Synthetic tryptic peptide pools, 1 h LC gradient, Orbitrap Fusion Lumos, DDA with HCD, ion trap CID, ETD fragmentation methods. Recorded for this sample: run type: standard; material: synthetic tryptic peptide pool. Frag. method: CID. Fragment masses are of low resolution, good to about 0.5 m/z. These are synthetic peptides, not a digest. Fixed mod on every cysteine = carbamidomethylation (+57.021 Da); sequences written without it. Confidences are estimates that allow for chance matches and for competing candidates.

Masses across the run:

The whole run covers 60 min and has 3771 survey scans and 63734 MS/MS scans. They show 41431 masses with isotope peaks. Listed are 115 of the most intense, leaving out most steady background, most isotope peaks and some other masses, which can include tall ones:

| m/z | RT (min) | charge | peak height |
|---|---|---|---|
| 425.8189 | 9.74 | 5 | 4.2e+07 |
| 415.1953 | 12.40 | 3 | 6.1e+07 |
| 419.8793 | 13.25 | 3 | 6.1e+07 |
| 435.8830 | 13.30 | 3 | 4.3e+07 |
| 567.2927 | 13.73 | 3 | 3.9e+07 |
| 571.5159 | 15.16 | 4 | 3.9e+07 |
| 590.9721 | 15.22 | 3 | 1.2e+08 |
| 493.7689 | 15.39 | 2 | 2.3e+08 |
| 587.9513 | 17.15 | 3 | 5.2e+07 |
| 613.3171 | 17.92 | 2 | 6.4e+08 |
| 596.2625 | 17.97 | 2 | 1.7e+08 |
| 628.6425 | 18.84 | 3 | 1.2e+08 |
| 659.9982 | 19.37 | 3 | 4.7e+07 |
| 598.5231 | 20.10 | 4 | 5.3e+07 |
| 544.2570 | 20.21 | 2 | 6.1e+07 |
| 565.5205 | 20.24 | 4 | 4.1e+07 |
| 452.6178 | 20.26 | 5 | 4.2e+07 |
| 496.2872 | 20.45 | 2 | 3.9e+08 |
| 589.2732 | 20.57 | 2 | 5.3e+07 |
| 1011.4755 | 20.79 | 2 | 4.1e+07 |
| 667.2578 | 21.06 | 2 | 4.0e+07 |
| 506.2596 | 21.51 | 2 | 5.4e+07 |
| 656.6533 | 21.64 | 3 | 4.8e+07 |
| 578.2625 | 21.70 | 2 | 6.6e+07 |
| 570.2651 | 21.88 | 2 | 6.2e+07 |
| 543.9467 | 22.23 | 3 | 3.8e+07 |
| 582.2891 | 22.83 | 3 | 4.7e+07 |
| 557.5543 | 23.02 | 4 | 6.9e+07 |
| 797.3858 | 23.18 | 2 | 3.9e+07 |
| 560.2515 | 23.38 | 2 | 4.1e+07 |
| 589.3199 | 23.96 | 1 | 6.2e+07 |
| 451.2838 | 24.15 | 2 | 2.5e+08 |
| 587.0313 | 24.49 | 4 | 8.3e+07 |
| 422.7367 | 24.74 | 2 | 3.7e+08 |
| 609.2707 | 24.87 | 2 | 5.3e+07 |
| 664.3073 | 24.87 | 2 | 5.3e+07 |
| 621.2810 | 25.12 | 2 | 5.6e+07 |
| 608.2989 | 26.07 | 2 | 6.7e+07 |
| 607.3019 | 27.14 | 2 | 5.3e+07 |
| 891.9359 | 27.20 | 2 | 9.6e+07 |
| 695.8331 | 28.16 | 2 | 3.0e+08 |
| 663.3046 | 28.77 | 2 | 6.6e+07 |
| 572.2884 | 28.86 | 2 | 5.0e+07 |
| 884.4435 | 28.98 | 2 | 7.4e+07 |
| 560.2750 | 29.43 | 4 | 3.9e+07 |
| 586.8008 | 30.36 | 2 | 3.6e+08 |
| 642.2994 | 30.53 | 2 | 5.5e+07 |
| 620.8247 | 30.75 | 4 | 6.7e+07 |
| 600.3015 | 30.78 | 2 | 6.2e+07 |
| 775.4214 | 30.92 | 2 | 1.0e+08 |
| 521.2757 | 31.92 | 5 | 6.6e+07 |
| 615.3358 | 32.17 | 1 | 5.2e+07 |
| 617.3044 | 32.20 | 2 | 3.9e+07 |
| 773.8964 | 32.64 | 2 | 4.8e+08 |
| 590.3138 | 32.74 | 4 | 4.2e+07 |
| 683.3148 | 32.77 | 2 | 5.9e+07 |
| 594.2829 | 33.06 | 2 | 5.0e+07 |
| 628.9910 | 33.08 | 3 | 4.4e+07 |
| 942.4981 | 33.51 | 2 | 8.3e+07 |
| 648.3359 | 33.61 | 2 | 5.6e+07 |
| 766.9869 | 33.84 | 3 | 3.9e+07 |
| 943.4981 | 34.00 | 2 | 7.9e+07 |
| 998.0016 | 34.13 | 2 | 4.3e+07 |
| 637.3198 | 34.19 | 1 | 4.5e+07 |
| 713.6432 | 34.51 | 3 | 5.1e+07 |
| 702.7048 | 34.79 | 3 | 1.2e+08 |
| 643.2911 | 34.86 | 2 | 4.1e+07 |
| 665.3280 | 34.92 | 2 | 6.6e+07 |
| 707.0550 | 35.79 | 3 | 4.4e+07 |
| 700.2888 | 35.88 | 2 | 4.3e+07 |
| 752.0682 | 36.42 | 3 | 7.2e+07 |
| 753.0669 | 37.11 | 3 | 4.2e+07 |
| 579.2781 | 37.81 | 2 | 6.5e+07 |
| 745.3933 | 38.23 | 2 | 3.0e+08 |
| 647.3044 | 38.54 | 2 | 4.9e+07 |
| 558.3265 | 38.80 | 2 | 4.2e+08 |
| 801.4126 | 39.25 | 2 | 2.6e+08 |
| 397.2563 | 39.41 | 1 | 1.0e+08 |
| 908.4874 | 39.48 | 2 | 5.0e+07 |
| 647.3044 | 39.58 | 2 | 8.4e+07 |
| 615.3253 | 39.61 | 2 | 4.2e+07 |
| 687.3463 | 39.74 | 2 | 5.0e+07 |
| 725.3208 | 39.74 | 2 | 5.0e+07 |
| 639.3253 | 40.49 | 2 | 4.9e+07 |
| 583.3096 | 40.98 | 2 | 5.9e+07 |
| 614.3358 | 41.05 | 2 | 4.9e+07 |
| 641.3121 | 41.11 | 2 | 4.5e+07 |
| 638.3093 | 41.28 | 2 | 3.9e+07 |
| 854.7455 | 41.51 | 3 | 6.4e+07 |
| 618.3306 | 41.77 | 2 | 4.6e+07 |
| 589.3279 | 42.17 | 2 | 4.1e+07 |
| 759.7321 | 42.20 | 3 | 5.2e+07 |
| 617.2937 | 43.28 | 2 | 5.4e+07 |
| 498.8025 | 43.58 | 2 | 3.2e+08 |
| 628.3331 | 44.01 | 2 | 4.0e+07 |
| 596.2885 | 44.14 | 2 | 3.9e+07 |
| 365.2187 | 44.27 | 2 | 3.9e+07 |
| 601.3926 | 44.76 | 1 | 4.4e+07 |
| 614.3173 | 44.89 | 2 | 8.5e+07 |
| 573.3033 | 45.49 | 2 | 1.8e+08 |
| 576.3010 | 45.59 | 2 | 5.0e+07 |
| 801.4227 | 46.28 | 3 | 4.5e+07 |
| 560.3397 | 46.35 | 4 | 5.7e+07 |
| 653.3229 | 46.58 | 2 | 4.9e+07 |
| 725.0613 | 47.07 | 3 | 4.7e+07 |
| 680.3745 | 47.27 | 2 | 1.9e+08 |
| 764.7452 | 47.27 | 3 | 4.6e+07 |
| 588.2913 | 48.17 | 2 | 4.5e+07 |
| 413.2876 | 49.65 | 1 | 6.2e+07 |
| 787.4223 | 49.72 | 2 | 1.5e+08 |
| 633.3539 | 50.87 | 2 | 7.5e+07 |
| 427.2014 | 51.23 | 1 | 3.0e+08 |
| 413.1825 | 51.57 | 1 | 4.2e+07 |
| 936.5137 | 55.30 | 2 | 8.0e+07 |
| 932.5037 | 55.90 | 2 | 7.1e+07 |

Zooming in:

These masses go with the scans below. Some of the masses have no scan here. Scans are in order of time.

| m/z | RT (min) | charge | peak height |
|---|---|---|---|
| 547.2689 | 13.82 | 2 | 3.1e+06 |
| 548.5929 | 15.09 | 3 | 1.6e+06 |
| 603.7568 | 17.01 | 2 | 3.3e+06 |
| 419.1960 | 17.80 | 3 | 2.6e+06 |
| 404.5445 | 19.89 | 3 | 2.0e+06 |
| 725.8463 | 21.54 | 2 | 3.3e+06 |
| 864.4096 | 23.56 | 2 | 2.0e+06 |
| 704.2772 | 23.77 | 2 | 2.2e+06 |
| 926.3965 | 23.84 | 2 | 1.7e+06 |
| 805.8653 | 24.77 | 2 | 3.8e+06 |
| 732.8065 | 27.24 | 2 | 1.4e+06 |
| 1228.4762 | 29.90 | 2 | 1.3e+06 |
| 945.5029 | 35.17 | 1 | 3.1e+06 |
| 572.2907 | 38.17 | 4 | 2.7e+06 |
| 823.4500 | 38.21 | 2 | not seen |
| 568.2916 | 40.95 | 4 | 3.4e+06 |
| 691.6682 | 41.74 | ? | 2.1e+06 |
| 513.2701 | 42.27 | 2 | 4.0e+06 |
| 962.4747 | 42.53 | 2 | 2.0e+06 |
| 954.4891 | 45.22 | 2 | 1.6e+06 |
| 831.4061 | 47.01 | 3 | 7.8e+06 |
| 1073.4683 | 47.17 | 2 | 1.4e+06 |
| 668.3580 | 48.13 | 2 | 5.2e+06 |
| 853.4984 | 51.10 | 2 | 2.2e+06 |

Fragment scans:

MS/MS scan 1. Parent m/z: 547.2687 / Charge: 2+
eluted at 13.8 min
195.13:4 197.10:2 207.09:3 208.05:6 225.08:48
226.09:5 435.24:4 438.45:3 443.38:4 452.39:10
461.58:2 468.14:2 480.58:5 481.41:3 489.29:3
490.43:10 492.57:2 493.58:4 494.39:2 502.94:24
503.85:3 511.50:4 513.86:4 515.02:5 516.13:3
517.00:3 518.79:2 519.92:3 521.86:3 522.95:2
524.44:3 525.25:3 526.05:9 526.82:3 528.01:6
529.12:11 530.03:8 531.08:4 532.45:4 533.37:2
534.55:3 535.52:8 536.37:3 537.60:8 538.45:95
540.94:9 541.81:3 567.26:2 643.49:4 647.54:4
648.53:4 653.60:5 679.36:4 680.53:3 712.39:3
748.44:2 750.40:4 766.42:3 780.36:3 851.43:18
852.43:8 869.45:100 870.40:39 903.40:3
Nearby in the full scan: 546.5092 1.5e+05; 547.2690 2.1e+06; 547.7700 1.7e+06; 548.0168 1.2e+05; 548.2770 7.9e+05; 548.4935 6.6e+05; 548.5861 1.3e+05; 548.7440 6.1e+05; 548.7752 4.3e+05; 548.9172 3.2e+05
Fragment ions: y6 (643.49) | y8 +PE (869.45) | b2 +SH (225.08) | b7 (766.42) | b8 +H (903.40) | b8²⁺ (452.39) | b9²⁺ +T (502.94) | y8-H2O (851.43) | b2-H2O (207.09) | b7-H2O (748.44) | a2 (197.10) | precursor-H2O²⁺ (538.45) | y8-H2O isotope (852.43) | y8 isotope (870.40)
Peptide call: SHPETLTHTA (very strong)

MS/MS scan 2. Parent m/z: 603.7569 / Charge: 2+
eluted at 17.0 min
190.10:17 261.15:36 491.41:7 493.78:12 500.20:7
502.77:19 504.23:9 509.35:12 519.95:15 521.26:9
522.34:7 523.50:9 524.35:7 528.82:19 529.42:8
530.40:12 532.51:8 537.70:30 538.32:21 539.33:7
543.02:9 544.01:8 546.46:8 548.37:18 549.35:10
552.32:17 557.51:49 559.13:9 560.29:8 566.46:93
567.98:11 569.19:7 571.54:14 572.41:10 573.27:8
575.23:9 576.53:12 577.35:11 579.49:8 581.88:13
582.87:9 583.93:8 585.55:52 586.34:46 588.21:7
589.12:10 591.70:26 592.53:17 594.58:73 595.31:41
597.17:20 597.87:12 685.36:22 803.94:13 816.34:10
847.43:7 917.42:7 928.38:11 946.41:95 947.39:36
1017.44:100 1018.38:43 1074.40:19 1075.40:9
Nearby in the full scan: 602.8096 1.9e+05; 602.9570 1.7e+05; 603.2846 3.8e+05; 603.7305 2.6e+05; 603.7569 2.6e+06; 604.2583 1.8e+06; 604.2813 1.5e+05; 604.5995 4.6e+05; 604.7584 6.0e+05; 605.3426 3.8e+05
Fragment ions: y3 +GGG (190.10) | y4 +A (261.15) | y8 (685.36) | y9 +M (816.34) | y10 +T (917.42) | y11²⁺ +S (502.77) | y12²⁺ +S (546.46) | b8 (847.43) | b9 +V (946.41) | b10 +A (1017.44) | b10²⁺ (509.35) | b11 +G (1074.40) | b11²⁺ (537.70) | b12²⁺ +G (566.46) | b5-H2O (504.23) | b9-H2O (928.38) | b10-H2O²⁺ (500.20) | precursor-H2O²⁺ (594.58) | b9 isotope (947.39) | b10 isotope (1018.38) | b11 isotope (1075.40)
Peptide call: DSSTMSHTVAGGG (very strong)

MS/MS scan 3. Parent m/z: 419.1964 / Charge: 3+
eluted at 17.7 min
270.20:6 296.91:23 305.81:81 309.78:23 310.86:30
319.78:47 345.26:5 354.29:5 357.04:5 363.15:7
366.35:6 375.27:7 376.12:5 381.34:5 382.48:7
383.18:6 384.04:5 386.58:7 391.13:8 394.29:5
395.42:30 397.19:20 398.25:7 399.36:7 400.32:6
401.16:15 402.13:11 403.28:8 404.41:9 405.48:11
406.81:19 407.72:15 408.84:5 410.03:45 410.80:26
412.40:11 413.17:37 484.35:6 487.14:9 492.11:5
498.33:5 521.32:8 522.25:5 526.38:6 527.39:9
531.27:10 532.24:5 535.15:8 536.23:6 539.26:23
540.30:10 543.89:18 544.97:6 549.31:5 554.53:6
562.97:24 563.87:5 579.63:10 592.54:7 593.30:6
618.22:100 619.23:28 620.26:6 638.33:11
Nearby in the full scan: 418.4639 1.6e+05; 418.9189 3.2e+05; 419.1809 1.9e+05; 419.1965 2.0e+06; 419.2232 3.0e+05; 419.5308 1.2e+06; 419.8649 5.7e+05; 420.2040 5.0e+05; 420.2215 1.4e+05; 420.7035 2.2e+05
Fragment ions: y4 (531.27) | y5 +S (618.22) | y5²⁺ (309.78) | y7²⁺ +TV (410.03) | y9²⁺ +HN (535.15) | b5 (539.26) | b6 +V (638.33) | b6²⁺ (319.78) | precursor-H2O³⁺ (413.17) | b5 isotope (540.30) | y5 isotope (619.23)
Peptide call: VSHNTVSLM(ox)DH (very strong)

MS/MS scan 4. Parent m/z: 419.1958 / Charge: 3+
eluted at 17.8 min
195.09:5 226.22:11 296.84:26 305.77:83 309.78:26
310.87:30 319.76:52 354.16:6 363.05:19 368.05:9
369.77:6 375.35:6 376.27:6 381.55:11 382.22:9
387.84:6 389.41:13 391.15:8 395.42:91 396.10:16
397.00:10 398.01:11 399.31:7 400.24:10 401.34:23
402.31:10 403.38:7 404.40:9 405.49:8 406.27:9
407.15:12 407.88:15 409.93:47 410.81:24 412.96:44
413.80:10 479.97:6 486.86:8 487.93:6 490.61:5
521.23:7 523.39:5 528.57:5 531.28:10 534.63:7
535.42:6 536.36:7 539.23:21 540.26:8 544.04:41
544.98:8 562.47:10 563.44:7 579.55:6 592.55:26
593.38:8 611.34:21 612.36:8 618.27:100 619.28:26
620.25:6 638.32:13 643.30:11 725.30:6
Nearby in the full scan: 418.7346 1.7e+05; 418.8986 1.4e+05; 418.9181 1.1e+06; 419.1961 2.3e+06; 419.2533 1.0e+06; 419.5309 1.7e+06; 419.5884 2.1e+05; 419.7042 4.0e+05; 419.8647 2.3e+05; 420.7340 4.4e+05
Same precursor as scan 3 and at about the same time. Shared peaks include scan 3's b5, b6, b6²⁺, y4, y5, y5²⁺ and y7²⁺.
Fragment ions: y4 (531.28) | y5 +S (618.27) | y5²⁺ (309.78) | y7²⁺ +TV (409.93) | b5 (539.23) | b6 +V (638.32) | b6²⁺ (319.76) | b7 +S (725.30) | b7²⁺ (363.05) | b5-H2O (521.23) | b6-H2O²⁺ (310.87) | b5 isotope (540.26) | y5 isotope (619.28)
Peptide call: VSHNTVSLM(ox)DH (very strong)

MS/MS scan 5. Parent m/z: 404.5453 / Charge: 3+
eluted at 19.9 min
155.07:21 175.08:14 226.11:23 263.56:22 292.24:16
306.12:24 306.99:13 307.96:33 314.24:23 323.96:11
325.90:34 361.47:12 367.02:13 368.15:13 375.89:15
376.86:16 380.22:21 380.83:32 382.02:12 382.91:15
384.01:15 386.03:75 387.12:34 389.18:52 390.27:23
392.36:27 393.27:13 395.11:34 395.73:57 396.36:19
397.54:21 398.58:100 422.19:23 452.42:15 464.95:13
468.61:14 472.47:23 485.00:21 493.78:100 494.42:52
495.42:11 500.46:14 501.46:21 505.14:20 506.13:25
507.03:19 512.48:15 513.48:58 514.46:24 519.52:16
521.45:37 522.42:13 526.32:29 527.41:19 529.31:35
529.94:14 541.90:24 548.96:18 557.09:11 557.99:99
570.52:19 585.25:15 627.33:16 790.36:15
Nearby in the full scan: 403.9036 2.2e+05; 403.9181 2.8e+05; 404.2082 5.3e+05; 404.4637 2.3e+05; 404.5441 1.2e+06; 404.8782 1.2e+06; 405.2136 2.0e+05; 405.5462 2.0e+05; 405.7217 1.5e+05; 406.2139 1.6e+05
Fragment ions: y1 +R (175.08) | y3 +VD (389.18) | y4 +H (526.32) | y5 +T (627.33) | y5²⁺ (314.24) | y6 +Y (790.36) | y6²⁺ (395.73) | y8²⁺ +PV (493.78) | y9²⁺ +A (529.31) | y10²⁺ +G (557.99) | b2 +PG (155.07) | b3 +A (226.11) | b5 +PV (422.19) | b6 +Y (585.25) | b10²⁺ (519.52) | precursor-H2O³⁺ (398.58)
Peptide call: PGAPVYTHVDR (very strong)

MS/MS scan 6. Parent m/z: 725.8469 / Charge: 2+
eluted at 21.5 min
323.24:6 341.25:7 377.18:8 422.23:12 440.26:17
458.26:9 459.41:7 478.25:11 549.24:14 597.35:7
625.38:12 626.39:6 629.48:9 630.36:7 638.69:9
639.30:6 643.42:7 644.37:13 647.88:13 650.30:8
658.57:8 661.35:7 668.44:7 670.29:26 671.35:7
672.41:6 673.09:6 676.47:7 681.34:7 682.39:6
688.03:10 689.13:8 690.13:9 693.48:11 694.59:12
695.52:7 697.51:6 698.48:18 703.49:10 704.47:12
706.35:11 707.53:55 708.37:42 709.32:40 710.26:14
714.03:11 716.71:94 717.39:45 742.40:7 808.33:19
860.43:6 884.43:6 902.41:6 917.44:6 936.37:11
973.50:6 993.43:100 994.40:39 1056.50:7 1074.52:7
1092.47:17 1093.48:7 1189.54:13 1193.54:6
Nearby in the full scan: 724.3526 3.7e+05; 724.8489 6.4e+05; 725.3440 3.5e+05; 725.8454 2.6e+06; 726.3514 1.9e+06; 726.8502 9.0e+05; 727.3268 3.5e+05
Fragment ions: y3 +DKD (377.18) | y4 +T (478.25) | y5 +A (549.24) | y6 +C (709.32) | y7 +V (808.33) | y8 +Q (936.37) | y9 +G (993.43) | y10 +V (1092.47) | y11 +T (1193.54) | y11²⁺ (597.35) | y12²⁺ +T (647.88) | y13²⁺ +G (676.47) | b5 (458.26) | b7 +GQ (643.42) | b8 +V (742.40) | b9 +C (902.41) | b10 +A (973.50) | b12 +TD (1189.54) | b4-H2O (341.25) | b5-H2O (440.26) | b7-H2O (625.38) | b9-H2O (884.43) | b11-H2O (1056.50) | precursor-H2O²⁺ (716.71) | y6 isotope (710.26) | y9 isotope (994.40) | y10 isotope (1093.48)
Peptide call: VGTTVGQVCATDKD (very strong)

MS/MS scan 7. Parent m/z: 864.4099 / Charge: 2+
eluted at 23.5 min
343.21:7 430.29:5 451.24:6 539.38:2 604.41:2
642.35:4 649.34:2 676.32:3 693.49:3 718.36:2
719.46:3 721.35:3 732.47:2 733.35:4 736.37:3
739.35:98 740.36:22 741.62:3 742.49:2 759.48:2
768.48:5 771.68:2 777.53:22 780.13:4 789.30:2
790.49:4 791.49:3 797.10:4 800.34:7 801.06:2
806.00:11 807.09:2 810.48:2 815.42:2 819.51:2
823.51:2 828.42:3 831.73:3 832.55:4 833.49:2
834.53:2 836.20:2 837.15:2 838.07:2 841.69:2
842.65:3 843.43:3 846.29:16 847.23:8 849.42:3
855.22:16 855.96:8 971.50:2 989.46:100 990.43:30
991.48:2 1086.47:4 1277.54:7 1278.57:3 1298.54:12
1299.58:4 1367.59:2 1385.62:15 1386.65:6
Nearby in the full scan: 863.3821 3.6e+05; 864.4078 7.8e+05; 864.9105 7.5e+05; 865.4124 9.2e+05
Fragment ions: y4 (343.21) | y5 +S (430.29) | y7 +PD (642.35) | y8 +P (739.35) | y15 (1277.54) | y17²⁺ +GH (736.37) | b6 (451.24) | b9 +PGA (676.32) | b10 +G (733.35) | b11 +G (790.49) | b13 +AQ (989.46) | b14 +P (1086.47) | b16 +PD (1298.54) | b17 +S (1385.62) | b19²⁺ +PA (777.53) | b20²⁺ +G (806.00) | y8-H2O (721.35) | y9-H2O (849.42) | b17-H2O (1367.59) | precursor-H2O²⁺ (855.22) | y8 isotope (740.36) | b13 isotope (990.43) | y15 isotope (1278.57) | b16 isotope (1299.58) | b17 isotope (1386.65)
Peptide call: GAGAGHPGAGGAQPPDSPAGV (very strong)

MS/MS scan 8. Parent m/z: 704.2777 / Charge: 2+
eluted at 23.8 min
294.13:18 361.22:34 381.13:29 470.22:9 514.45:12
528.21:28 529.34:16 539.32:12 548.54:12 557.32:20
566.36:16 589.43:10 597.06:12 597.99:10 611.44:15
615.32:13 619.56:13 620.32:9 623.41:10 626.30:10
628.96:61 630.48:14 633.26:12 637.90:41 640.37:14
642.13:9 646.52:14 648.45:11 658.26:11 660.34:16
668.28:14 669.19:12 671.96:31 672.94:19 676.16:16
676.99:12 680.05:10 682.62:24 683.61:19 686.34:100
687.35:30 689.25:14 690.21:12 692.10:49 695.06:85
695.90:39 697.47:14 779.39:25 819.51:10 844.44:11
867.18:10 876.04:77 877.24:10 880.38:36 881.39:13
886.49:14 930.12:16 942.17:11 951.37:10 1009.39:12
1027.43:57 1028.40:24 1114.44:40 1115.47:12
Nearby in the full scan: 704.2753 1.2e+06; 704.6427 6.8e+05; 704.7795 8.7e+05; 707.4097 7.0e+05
Fragment ions: y2 +CD (294.13) | y3 +S (381.13) | y4 +F (528.21) | y11²⁺ (611.44) | b8 (779.39) | b9 +T (880.38) | b10 +F (1027.43) | b11 +S (1114.44) | b10-H2O (1009.39) | b12²⁺ or y12-H2O²⁺ (637.90) | precursor-H2O²⁺ (695.06) | b9 isotope (881.39) | b10 isotope (1028.40) | b11 isotope (1115.47)
Peptide call: DAAHPSEATFSCD (very strong)

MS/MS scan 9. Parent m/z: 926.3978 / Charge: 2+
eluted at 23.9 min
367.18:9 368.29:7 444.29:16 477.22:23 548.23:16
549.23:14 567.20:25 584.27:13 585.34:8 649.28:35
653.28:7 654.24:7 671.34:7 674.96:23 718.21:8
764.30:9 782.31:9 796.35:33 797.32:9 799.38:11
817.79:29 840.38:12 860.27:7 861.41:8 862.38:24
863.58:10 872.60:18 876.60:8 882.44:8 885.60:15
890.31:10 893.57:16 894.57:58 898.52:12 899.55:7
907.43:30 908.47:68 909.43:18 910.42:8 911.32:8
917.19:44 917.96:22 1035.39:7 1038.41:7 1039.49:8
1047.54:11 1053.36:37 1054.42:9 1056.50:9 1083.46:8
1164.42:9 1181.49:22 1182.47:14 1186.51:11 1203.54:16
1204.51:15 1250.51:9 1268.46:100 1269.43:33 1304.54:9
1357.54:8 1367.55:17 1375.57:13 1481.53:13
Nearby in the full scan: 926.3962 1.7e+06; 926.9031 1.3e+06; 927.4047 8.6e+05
Fragment ions: y4 (477.22) | y5 +A (548.23) | y6 +T (649.28) | y7 +F (796.35) | y9 +EQ (1053.36) | y10 +Q (1181.49) | y11 +S (1268.46) | y12 +V (1367.55) | y13 +N (1481.53) | b6 (584.27) | b7 +S (671.34) | b8 +Q (799.38) | b10 +EQ (1056.50) | b11 +F (1203.54) | b12 +T (1304.54) | b13 +A (1375.57) | y9-H2O (1035.39) | y11-H2O (1250.51) | b6-NH3 (567.20) | b7-H2O (653.28) | b7-NH3 (654.24) | b8-NH3 (782.31) | b10-H2O (1038.41) | b10-NH3 (1039.49) | b11-NH3 (1186.51) | b13-H2O (1357.54) | precursor-H2O²⁺ (917.19) | y7 isotope (797.32) | y9 isotope (1054.42) | y10 isotope (1182.47) | b11 isotope (1204.51) | y11 isotope (1269.43)
Peptide call: GPSENVSQEQFTASM(ox)SH (very strong)

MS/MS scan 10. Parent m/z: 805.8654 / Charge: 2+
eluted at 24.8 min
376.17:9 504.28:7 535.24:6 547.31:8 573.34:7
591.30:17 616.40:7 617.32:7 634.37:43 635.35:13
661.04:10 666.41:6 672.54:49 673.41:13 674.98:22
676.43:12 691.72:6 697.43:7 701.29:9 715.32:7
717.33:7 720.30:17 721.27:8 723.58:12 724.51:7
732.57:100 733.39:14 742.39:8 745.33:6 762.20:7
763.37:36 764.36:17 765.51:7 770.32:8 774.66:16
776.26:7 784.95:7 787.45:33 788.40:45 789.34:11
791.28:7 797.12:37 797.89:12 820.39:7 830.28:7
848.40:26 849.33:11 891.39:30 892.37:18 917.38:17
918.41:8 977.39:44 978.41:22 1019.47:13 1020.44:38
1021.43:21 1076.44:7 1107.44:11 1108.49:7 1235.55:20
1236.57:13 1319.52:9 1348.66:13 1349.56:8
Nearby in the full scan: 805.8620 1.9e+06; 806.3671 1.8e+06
Fragment ions: y3 +LDE (376.17) | y4 +Q (504.28) | y5 +S (591.30) | y6 +E (720.30) | y7 +A (791.28) | y8 +G (848.40) | y9 +E (977.39) | y10 +V (1076.44) | y12 +QD (1319.52) | b4 (535.24) | b5 +V (634.37) | b6 +E (763.37) | b7 +G (820.39) | b8 +A (891.39) | b9 +E (1020.44) | b10 +S (1107.44) | b11 +Q (1235.55) | b12 +L (1348.66) | b12²⁺ (674.98) | b13²⁺ +D (732.57) | y5-H2O (573.34) | y8-H2O (830.28) | y13-H2O²⁺ (715.32) | b5-H2O (616.40) | b5-NH3 (617.32) | b6-H2O (745.33) | precursor-H2O²⁺ (797.12) | b5 isotope (635.35) | y6 isotope (721.27) | b6 isotope (764.36) | y8 isotope (849.33) | b8 isotope (892.37) | y9 isotope (978.41) | b9 isotope (1021.43) | b10 isotope (1108.49) | b11 isotope (1236.57) | b12 isotope (1349.56)
Peptide call: YKQDVEGAESQLDE (very strong)

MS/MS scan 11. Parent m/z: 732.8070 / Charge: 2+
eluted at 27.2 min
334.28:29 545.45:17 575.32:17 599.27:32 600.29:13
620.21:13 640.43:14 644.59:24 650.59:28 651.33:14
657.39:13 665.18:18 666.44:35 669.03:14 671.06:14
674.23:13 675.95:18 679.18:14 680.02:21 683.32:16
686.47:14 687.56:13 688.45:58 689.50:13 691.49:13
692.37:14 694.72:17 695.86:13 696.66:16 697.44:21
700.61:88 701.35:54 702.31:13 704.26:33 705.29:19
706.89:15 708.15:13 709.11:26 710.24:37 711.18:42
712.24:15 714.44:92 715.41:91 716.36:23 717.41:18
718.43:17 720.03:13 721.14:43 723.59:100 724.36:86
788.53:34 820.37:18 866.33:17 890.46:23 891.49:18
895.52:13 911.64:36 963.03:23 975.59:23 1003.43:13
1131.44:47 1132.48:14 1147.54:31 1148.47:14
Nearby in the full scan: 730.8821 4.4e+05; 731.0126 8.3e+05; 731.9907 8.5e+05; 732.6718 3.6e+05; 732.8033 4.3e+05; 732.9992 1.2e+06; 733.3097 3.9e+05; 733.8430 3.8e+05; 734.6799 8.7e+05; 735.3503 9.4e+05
Fragment ions: y3 +PM(ox)A (334.28) | y5 +HQ (599.27) | y7 +YQ (890.46) | y9 +EQ (1147.54) | b4 (575.32) | b6 +YQ (866.33) | b7 +H (1003.43) | b8 +Q (1131.44) | b10²⁺ +PM(ox) (688.45) | precursor-H2O²⁺ (723.59) | y5 isotope (600.29) | b8 isotope (1132.48) | y9 isotope (1148.47)
Peptide call: WMEQYQHQPM(ox)A (very strong)

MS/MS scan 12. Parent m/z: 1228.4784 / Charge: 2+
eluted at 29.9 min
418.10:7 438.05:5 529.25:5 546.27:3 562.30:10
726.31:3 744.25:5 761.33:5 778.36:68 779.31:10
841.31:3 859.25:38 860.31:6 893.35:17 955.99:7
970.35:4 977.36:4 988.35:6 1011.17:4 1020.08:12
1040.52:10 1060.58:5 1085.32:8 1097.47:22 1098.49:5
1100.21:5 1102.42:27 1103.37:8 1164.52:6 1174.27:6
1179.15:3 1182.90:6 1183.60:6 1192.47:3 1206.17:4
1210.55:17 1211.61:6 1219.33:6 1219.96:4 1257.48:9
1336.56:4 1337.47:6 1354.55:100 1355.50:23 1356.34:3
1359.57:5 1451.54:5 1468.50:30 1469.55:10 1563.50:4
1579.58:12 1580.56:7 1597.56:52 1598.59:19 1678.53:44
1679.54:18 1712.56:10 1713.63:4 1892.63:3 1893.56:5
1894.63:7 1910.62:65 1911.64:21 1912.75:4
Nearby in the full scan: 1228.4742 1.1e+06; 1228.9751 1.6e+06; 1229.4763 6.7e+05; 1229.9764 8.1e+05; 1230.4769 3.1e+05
Fragment ions: y4 (562.30) | y6 +SE (778.36) | y7 +D (893.35) | y8 +F (1040.52) | y9 +G (1097.47) | y10 +C (1257.48) | y11 +P (1354.55) | y12 +N (1468.50) | y13 +E (1597.56) | y14 +D (1712.56) | y16 +PT (1910.62) | y16²⁺ (955.99) | y17²⁺ +K (1020.08) | b3 +CN(-nh3)C (418.10) | b4 +K (546.27) | b6 +PT (744.25) | b7 +D (859.25) | b8 +E (988.35) | b9 +N (1102.42) | b11 +PC (1359.57) | b13 +GF (1563.50) | b14 +D (1678.53) | b16 +SE (1894.63) | y6-NH3 (761.33) | y11-H2O (1336.56) | y11-NH3 (1337.47) | y12-NH3 (1451.54) | y13-H2O (1579.58) | b4-NH3 (529.25) | b6-H2O (726.31) | b7-H2O (841.31) | b8-H2O (970.35) | b9-NH3 (1085.32) | y6 isotope (779.31) | b7 isotope (860.31) | y9 isotope (1098.49) | b9 isotope (1103.37) | y11 isotope (1355.50) | y12 isotope (1469.55) | y13 isotope (1598.59) | b14 isotope (1679.54) | y14 isotope (1713.63) | y16 isotope (1911.64)
Peptide call: CN(-nh3)CKPTDENPCGFDSECLNR (strong)

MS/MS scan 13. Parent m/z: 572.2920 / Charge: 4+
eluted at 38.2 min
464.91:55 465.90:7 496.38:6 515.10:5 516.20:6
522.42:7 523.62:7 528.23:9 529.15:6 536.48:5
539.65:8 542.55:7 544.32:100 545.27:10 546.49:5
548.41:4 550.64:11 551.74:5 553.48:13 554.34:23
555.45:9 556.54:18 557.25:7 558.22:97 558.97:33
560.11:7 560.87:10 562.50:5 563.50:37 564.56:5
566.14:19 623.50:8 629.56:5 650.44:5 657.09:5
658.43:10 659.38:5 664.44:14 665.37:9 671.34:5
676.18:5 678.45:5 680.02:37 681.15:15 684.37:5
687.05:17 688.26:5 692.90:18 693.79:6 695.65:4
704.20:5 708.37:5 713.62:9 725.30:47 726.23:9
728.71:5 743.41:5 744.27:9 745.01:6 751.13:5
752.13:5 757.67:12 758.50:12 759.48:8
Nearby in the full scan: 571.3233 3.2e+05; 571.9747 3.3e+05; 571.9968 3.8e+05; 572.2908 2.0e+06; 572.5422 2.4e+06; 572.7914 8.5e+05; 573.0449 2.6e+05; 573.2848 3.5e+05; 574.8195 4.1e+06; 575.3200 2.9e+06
Fragment ions: y19³⁺ (725.30) | b8²⁺ or y8²⁺ (464.91) | y12²⁺ or b12²⁺ (680.02) | y6 or y13²⁺ (744.27)
Peptide call: LPELM(ox)AEKDSLDPSFTHALR (strong)

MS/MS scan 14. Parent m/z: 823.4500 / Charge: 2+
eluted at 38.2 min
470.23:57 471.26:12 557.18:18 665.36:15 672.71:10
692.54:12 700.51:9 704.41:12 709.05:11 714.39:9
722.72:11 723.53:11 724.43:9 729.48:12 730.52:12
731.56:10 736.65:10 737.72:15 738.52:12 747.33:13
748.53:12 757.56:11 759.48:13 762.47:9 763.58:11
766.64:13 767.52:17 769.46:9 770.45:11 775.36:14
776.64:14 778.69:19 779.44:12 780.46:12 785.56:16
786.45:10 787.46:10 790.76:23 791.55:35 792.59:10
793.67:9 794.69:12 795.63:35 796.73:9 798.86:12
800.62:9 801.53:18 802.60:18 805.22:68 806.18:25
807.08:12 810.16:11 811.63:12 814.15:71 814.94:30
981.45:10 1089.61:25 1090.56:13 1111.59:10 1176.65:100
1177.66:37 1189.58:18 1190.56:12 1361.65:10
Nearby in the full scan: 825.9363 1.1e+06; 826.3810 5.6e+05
Fragment ions: y5 (470.23) | y6 +S (557.18) | y10 (981.45) | y14 (1361.65) | b6 (665.36) | b7 +P (762.47) | b10 +LTL (1089.61) | b11 +S (1176.65) | precursor-H2O²⁺ (814.15) | y5 isotope (471.26) | b10 isotope (1090.56) | b11 isotope (1177.66)
Peptide call: RQPPVSPLTLSPGPEA (strong)

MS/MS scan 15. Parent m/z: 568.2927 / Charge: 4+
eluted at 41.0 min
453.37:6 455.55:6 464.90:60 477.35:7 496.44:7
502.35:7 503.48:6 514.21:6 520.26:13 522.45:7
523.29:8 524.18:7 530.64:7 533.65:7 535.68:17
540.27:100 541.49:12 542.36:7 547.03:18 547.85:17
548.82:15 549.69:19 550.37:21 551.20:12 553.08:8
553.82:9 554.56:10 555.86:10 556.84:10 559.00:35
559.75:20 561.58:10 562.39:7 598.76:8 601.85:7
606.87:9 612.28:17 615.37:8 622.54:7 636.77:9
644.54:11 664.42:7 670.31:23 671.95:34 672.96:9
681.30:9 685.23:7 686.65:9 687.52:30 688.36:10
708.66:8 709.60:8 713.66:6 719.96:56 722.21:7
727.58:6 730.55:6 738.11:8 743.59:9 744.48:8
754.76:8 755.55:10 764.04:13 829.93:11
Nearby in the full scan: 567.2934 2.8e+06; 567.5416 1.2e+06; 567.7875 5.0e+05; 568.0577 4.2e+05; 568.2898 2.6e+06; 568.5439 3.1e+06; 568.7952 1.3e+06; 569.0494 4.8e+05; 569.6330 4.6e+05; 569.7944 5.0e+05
Fragment ions: y8²⁺ (464.90) | y18³⁺ (687.52) | y19³⁺ +P (719.96) | b4 (453.37) | b12²⁺ (671.95) | b14²⁺ +PS (764.04)
Peptide call: LPELMAEKDSLDPSFTHALR (very strong)

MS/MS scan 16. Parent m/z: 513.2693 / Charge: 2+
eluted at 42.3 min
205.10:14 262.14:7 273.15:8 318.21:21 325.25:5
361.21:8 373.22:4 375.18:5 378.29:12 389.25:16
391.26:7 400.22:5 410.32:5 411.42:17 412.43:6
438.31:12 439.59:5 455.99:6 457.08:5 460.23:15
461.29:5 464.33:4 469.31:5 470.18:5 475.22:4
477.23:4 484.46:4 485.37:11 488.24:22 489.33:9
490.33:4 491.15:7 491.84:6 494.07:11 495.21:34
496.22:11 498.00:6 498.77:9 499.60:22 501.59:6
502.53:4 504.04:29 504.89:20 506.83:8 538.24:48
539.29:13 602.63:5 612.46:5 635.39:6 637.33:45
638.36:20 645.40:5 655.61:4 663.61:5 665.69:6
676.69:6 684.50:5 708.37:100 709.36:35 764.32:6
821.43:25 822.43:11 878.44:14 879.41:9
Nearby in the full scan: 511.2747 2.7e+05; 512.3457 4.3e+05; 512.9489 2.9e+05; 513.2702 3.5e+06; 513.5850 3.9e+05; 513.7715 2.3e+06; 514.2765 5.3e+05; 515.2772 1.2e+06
Fragment ions: y2 +DK (262.14) | y3 +E (391.26) | y4 +F (538.24) | y5 +V (637.33) | y6 +A (708.37) | y7 +I (821.43) | y7²⁺ (411.42) | y8 +G (878.44) | b2 +FG (205.10) | b3 +I (318.21) | b4 +A (389.25) | b5 +V (488.24) | b6 +F (635.39) | b7 +E (764.32) | y3-H2O (373.22) | b5-H2O (470.18) | a4 (361.21) | b5 isotope (489.33) | y4 isotope (539.29) | y5 isotope (638.36) | y6 isotope (709.36) | y7 isotope (822.43)
Peptide call: FGIAVFEDK (very strong)

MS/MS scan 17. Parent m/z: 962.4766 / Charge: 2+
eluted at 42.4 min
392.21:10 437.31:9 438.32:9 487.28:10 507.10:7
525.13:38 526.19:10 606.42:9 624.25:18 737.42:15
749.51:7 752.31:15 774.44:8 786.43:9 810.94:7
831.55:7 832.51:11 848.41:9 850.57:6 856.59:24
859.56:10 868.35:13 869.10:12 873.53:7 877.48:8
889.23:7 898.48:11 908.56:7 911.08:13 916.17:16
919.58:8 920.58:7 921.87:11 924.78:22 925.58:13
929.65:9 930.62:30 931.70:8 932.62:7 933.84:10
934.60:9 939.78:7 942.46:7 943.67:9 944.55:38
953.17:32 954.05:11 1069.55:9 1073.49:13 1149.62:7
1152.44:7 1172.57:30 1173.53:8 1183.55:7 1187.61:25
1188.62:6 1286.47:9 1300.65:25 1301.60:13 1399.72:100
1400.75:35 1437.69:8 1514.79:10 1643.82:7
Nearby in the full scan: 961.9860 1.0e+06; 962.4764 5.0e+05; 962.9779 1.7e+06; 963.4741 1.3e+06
Fragment ions: y4 (525.13) | y5 +V (624.25) | y6 +L (737.42) | y7 +I (850.57) | y15²⁺ (877.48) | b8 (832.51) | b11 +KNI (1187.61) | b12 +L (1300.65) | b13 +V (1399.72) | b14 +D (1514.79) | b15 +E (1643.82) | y4-H2O (507.10) | b9-H2O (942.46) | precursor-H2O²⁺ (953.17) | y4 isotope (526.19) | b11 isotope (1188.62) | b12 isotope (1301.60) | b13 isotope (1400.75)
Peptide call: AVVESQAFKNILVDEM(ox)D (very strong)

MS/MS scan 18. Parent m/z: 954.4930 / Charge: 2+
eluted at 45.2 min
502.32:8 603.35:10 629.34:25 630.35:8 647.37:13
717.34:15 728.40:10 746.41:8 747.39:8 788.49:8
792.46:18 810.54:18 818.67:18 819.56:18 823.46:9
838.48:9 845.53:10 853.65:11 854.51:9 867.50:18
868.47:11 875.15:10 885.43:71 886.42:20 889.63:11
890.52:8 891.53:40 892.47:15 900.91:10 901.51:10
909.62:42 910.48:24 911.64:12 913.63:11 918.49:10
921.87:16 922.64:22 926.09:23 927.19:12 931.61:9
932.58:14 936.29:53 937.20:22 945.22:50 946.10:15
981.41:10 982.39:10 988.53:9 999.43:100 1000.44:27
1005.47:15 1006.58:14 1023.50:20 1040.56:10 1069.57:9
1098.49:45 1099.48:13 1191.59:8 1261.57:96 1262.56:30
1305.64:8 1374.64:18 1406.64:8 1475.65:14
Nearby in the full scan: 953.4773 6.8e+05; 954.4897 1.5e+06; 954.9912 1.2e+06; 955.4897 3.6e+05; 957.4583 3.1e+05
Fragment ions: y4 (502.32) | y5 +T (603.35) | y6 +N (717.34) | y8 +PA (885.43) | y9 +N (999.43) | y10 +V (1098.49) | y11 +Y (1261.57) | y12 +I (1374.64) | y13 +T (1475.65) | b6 (647.37) | b7 +Y (810.54) | b8 +V (909.62) | b9 +N (1023.50) | b11 +PA (1191.59) | b12 +N (1305.64) | b13 +T (1406.64) | y9-H2O (981.41) | b6-H2O (629.34) | b7-H2O (792.46) | b8-H2O (891.53) | b9-H2O (1005.47) | precursor-H2O²⁺ (945.22) | y8 isotope (886.42) | b8-H2O isotope (892.47) | b8 isotope (910.48) | y9 isotope (1000.44) | y10 isotope (1099.48) | y11 isotope (1262.56)
Peptide call: VGLYTIYVNPANTHQFA (strong)

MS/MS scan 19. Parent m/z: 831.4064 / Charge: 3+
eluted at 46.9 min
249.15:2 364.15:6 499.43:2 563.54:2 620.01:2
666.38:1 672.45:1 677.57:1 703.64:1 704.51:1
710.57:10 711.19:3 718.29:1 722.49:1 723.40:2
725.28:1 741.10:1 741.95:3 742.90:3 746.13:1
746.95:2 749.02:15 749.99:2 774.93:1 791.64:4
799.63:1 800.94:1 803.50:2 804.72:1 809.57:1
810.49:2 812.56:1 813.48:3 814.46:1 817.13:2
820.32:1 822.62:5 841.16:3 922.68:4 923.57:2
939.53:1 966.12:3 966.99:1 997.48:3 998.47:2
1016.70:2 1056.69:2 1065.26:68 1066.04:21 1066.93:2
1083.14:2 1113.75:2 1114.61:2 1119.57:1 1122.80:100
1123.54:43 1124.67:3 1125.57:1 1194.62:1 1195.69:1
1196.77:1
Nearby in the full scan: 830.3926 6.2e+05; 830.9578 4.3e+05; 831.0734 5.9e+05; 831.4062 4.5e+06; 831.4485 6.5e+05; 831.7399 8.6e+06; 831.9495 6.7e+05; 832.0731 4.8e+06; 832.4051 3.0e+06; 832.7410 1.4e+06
Fragment ions: y8 (997.48) | y9²⁺ +K (563.54) | y10²⁺ +L (620.01) | y12²⁺ +ED (741.95) | y13²⁺ +V (791.64) | y14²⁺ +V (841.16) | y15²⁺ +Y (922.68) | y16²⁺ +S (966.12) | y17²⁺ +T (1016.70) | y8 isotope (998.47)
Peptide call: FDPTTSYVVEDLKPNTEYAFR (strong)

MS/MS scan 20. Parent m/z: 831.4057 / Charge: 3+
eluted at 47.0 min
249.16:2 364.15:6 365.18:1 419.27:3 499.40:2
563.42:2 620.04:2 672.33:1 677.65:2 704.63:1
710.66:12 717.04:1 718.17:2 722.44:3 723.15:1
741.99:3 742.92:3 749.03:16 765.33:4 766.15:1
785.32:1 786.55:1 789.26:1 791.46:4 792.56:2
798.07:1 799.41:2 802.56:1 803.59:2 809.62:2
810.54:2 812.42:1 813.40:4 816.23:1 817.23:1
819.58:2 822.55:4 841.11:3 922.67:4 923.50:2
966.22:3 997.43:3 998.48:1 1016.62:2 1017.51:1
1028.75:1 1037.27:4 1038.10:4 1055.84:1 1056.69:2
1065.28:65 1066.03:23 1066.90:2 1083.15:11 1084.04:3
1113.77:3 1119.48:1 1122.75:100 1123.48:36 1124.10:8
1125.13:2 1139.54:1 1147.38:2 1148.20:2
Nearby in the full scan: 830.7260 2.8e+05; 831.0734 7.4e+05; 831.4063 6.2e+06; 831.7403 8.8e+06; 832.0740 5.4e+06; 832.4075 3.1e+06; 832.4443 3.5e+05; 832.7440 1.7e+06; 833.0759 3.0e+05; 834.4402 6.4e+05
The same precursor as scan 19 and at about the same time. The peaks in common include that scan's y8, y9²⁺, y10²⁺, y12²⁺, y13²⁺, y14²⁺, y15²⁺ and y16²⁺.
Fragment ions: y8 (997.43) | y8²⁺ (499.40) | y9²⁺ +K (563.42) | y10²⁺ +L (620.04) | y12²⁺ +ED (741.99) | y13²⁺ +V (791.46) | y14²⁺ +V (841.11) | y15²⁺ +Y (922.67) | y16²⁺ +S (966.22) | y8 isotope (998.48)
Peptide call: FDPTTSYVVEDLKPNTEYAFR (strong)

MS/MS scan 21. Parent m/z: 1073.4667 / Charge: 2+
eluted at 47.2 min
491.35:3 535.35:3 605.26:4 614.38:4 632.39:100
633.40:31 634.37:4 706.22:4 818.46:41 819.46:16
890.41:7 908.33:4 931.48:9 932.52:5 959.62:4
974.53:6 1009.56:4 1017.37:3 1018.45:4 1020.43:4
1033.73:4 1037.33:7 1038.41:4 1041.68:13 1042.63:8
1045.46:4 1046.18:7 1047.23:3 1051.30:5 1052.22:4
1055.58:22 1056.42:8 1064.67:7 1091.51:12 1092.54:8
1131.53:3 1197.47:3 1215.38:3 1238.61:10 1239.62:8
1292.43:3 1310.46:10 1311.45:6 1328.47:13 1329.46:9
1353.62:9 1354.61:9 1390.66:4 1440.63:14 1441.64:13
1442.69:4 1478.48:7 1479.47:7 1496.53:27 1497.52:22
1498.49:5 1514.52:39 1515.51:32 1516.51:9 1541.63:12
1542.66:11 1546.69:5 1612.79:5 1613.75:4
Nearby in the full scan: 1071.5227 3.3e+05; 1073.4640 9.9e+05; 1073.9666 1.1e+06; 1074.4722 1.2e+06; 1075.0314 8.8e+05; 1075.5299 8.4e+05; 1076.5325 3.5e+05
Fragment ions: y5 (535.35) | y6 +P (632.39) | y7 +W (818.46) | y8 +L (931.48) | y9 +C (1091.51) | y10 +F (1238.61) | y11 +D (1353.62) | y12 +S (1440.63) | y13 +T (1541.63) | y14 +A (1612.79) | b6 (605.26) | b7 +T (706.22) | b9 +SD (908.33) | b11 +FC (1215.38) | b12 +L (1328.47) | b13 +W (1514.52) | y6-H2O (614.38) | b9-H2O (890.41) | b10-H2O (1037.33) | b11-H2O (1197.47) | b12-H2O (1310.46) | b13-H2O (1496.53) | y6 isotope (633.40) | y7 isotope (819.46) | y8 isotope (932.52) | b10-H2O isotope (1038.41) | y9 isotope (1092.54) | y10 isotope (1239.62) | b12 isotope (1329.46) | y11 isotope (1354.61) | y12 isotope (1441.64) | b13-H2O isotope (1497.52) | b13 isotope (1515.51) | y13 isotope (1542.66) | y14 isotope (1613.75)
Peptide call: SDDDTATSDFCLWPSTLSK (very strong)

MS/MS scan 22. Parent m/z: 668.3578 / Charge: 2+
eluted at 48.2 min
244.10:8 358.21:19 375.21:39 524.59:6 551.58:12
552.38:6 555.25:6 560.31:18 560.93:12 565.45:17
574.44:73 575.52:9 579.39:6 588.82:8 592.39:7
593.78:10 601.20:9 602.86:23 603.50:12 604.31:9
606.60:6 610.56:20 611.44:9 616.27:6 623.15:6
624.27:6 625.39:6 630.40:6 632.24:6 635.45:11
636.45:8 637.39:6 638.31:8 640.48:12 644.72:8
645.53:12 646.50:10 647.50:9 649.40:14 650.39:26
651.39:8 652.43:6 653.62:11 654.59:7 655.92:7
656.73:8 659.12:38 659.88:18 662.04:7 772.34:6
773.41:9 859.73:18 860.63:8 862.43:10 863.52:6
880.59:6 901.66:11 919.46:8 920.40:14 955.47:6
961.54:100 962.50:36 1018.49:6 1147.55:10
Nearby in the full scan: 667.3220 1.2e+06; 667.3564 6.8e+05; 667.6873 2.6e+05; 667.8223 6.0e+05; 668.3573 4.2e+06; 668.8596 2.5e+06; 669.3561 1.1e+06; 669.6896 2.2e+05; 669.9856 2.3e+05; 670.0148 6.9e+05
Fragment ions: y3 +WGL (375.21) | y9 (955.47) | b9 (862.43) | b10 +V (961.54) | b11 +W (1147.55) | b11²⁺ (574.44) | b12²⁺ +G (602.86) | y3-NH3 (358.21) | b8-H2O (773.41) | precursor-H2O²⁺ (659.12) | b9 isotope (863.52) | b10 isotope (962.50)
Peptide call: GPLLGHTDAVWGL (very strong)

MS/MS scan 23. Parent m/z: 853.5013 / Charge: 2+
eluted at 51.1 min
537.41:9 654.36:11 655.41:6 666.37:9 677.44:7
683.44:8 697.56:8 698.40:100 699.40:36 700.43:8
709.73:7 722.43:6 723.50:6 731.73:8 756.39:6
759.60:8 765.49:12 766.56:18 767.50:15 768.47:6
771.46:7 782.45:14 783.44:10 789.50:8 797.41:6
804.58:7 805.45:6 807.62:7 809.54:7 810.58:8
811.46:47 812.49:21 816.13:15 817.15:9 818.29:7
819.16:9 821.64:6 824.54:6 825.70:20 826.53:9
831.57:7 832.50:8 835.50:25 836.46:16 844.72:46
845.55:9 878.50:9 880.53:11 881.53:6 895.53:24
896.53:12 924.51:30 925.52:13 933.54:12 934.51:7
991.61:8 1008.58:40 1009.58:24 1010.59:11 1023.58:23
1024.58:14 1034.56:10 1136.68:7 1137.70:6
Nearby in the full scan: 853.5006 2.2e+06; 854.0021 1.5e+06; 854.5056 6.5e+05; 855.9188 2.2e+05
Fragment ions: y6 (698.40) | y7 +L (811.46) | y8 +I (924.51) | y9 +V (1023.58) | y10 +I (1136.68) | y12²⁺ +QE (697.56) | y14²⁺ +AL (789.50) | b6 (683.44) | b7 +V (782.45) | b8 +I (895.53) | b9 +L (1008.58) | b6-NH3 (666.37) | b7-NH3 (765.49) | b8-NH3 (878.50) | b9-NH3 (991.61) | precursor-H2O²⁺ (844.72) | y6 isotope (699.40) | y7 isotope (812.49) | b8 isotope (896.53) | y8 isotope (925.52) | b9 isotope (1009.58) | y9 isotope (1024.58) | y10 isotope (1137.70)
Peptide call: QALQEIVILPSLRPE (very strong)

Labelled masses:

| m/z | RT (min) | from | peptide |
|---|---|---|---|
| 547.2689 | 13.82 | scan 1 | SHPETLTHTA |
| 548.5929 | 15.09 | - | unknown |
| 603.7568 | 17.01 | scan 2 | DSSTMSHTVAGGG |
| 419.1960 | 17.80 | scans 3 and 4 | VSHNTVSLM(ox)DH |
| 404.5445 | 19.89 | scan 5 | PGAPVYTHVDR |
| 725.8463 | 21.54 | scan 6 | VGTTVGQVCATDKD |
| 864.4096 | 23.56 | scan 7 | GAGAGHPGAGGAQPPDSPAGV |
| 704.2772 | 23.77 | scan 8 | DAAHPSEATFSCD |
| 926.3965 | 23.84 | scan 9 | GPSENVSQEQFTASM(ox)SH |
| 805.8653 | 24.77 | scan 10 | YKQDVEGAESQLDE |
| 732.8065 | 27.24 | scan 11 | WMEQYQHQPM(ox)A |
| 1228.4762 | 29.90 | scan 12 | CN(-nh3)CKPTDENPCGFDSECLNR |
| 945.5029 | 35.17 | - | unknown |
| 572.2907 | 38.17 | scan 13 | LPELM(ox)AEKDSLDPSFTHALR |
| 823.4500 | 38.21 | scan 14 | RQPPVSPLTLSPGPEA |
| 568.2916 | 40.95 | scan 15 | LPELMAEKDSLDPSFTHALR |
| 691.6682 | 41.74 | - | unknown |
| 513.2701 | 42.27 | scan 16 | FGIAVFEDK |
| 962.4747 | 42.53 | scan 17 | AVVESQAFKNILVDEM(ox)D |
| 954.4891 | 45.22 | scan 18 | VGLYTIYVNPANTHQFA |
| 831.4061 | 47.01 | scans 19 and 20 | FDPTTSYVVEDLKPNTEYAFR |
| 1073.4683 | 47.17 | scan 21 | SDDDTATSDFCLWPSTLSK |
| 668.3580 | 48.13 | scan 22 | GPLLGHTDAVWGL |
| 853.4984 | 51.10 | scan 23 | QALQEIVILPSLRPE |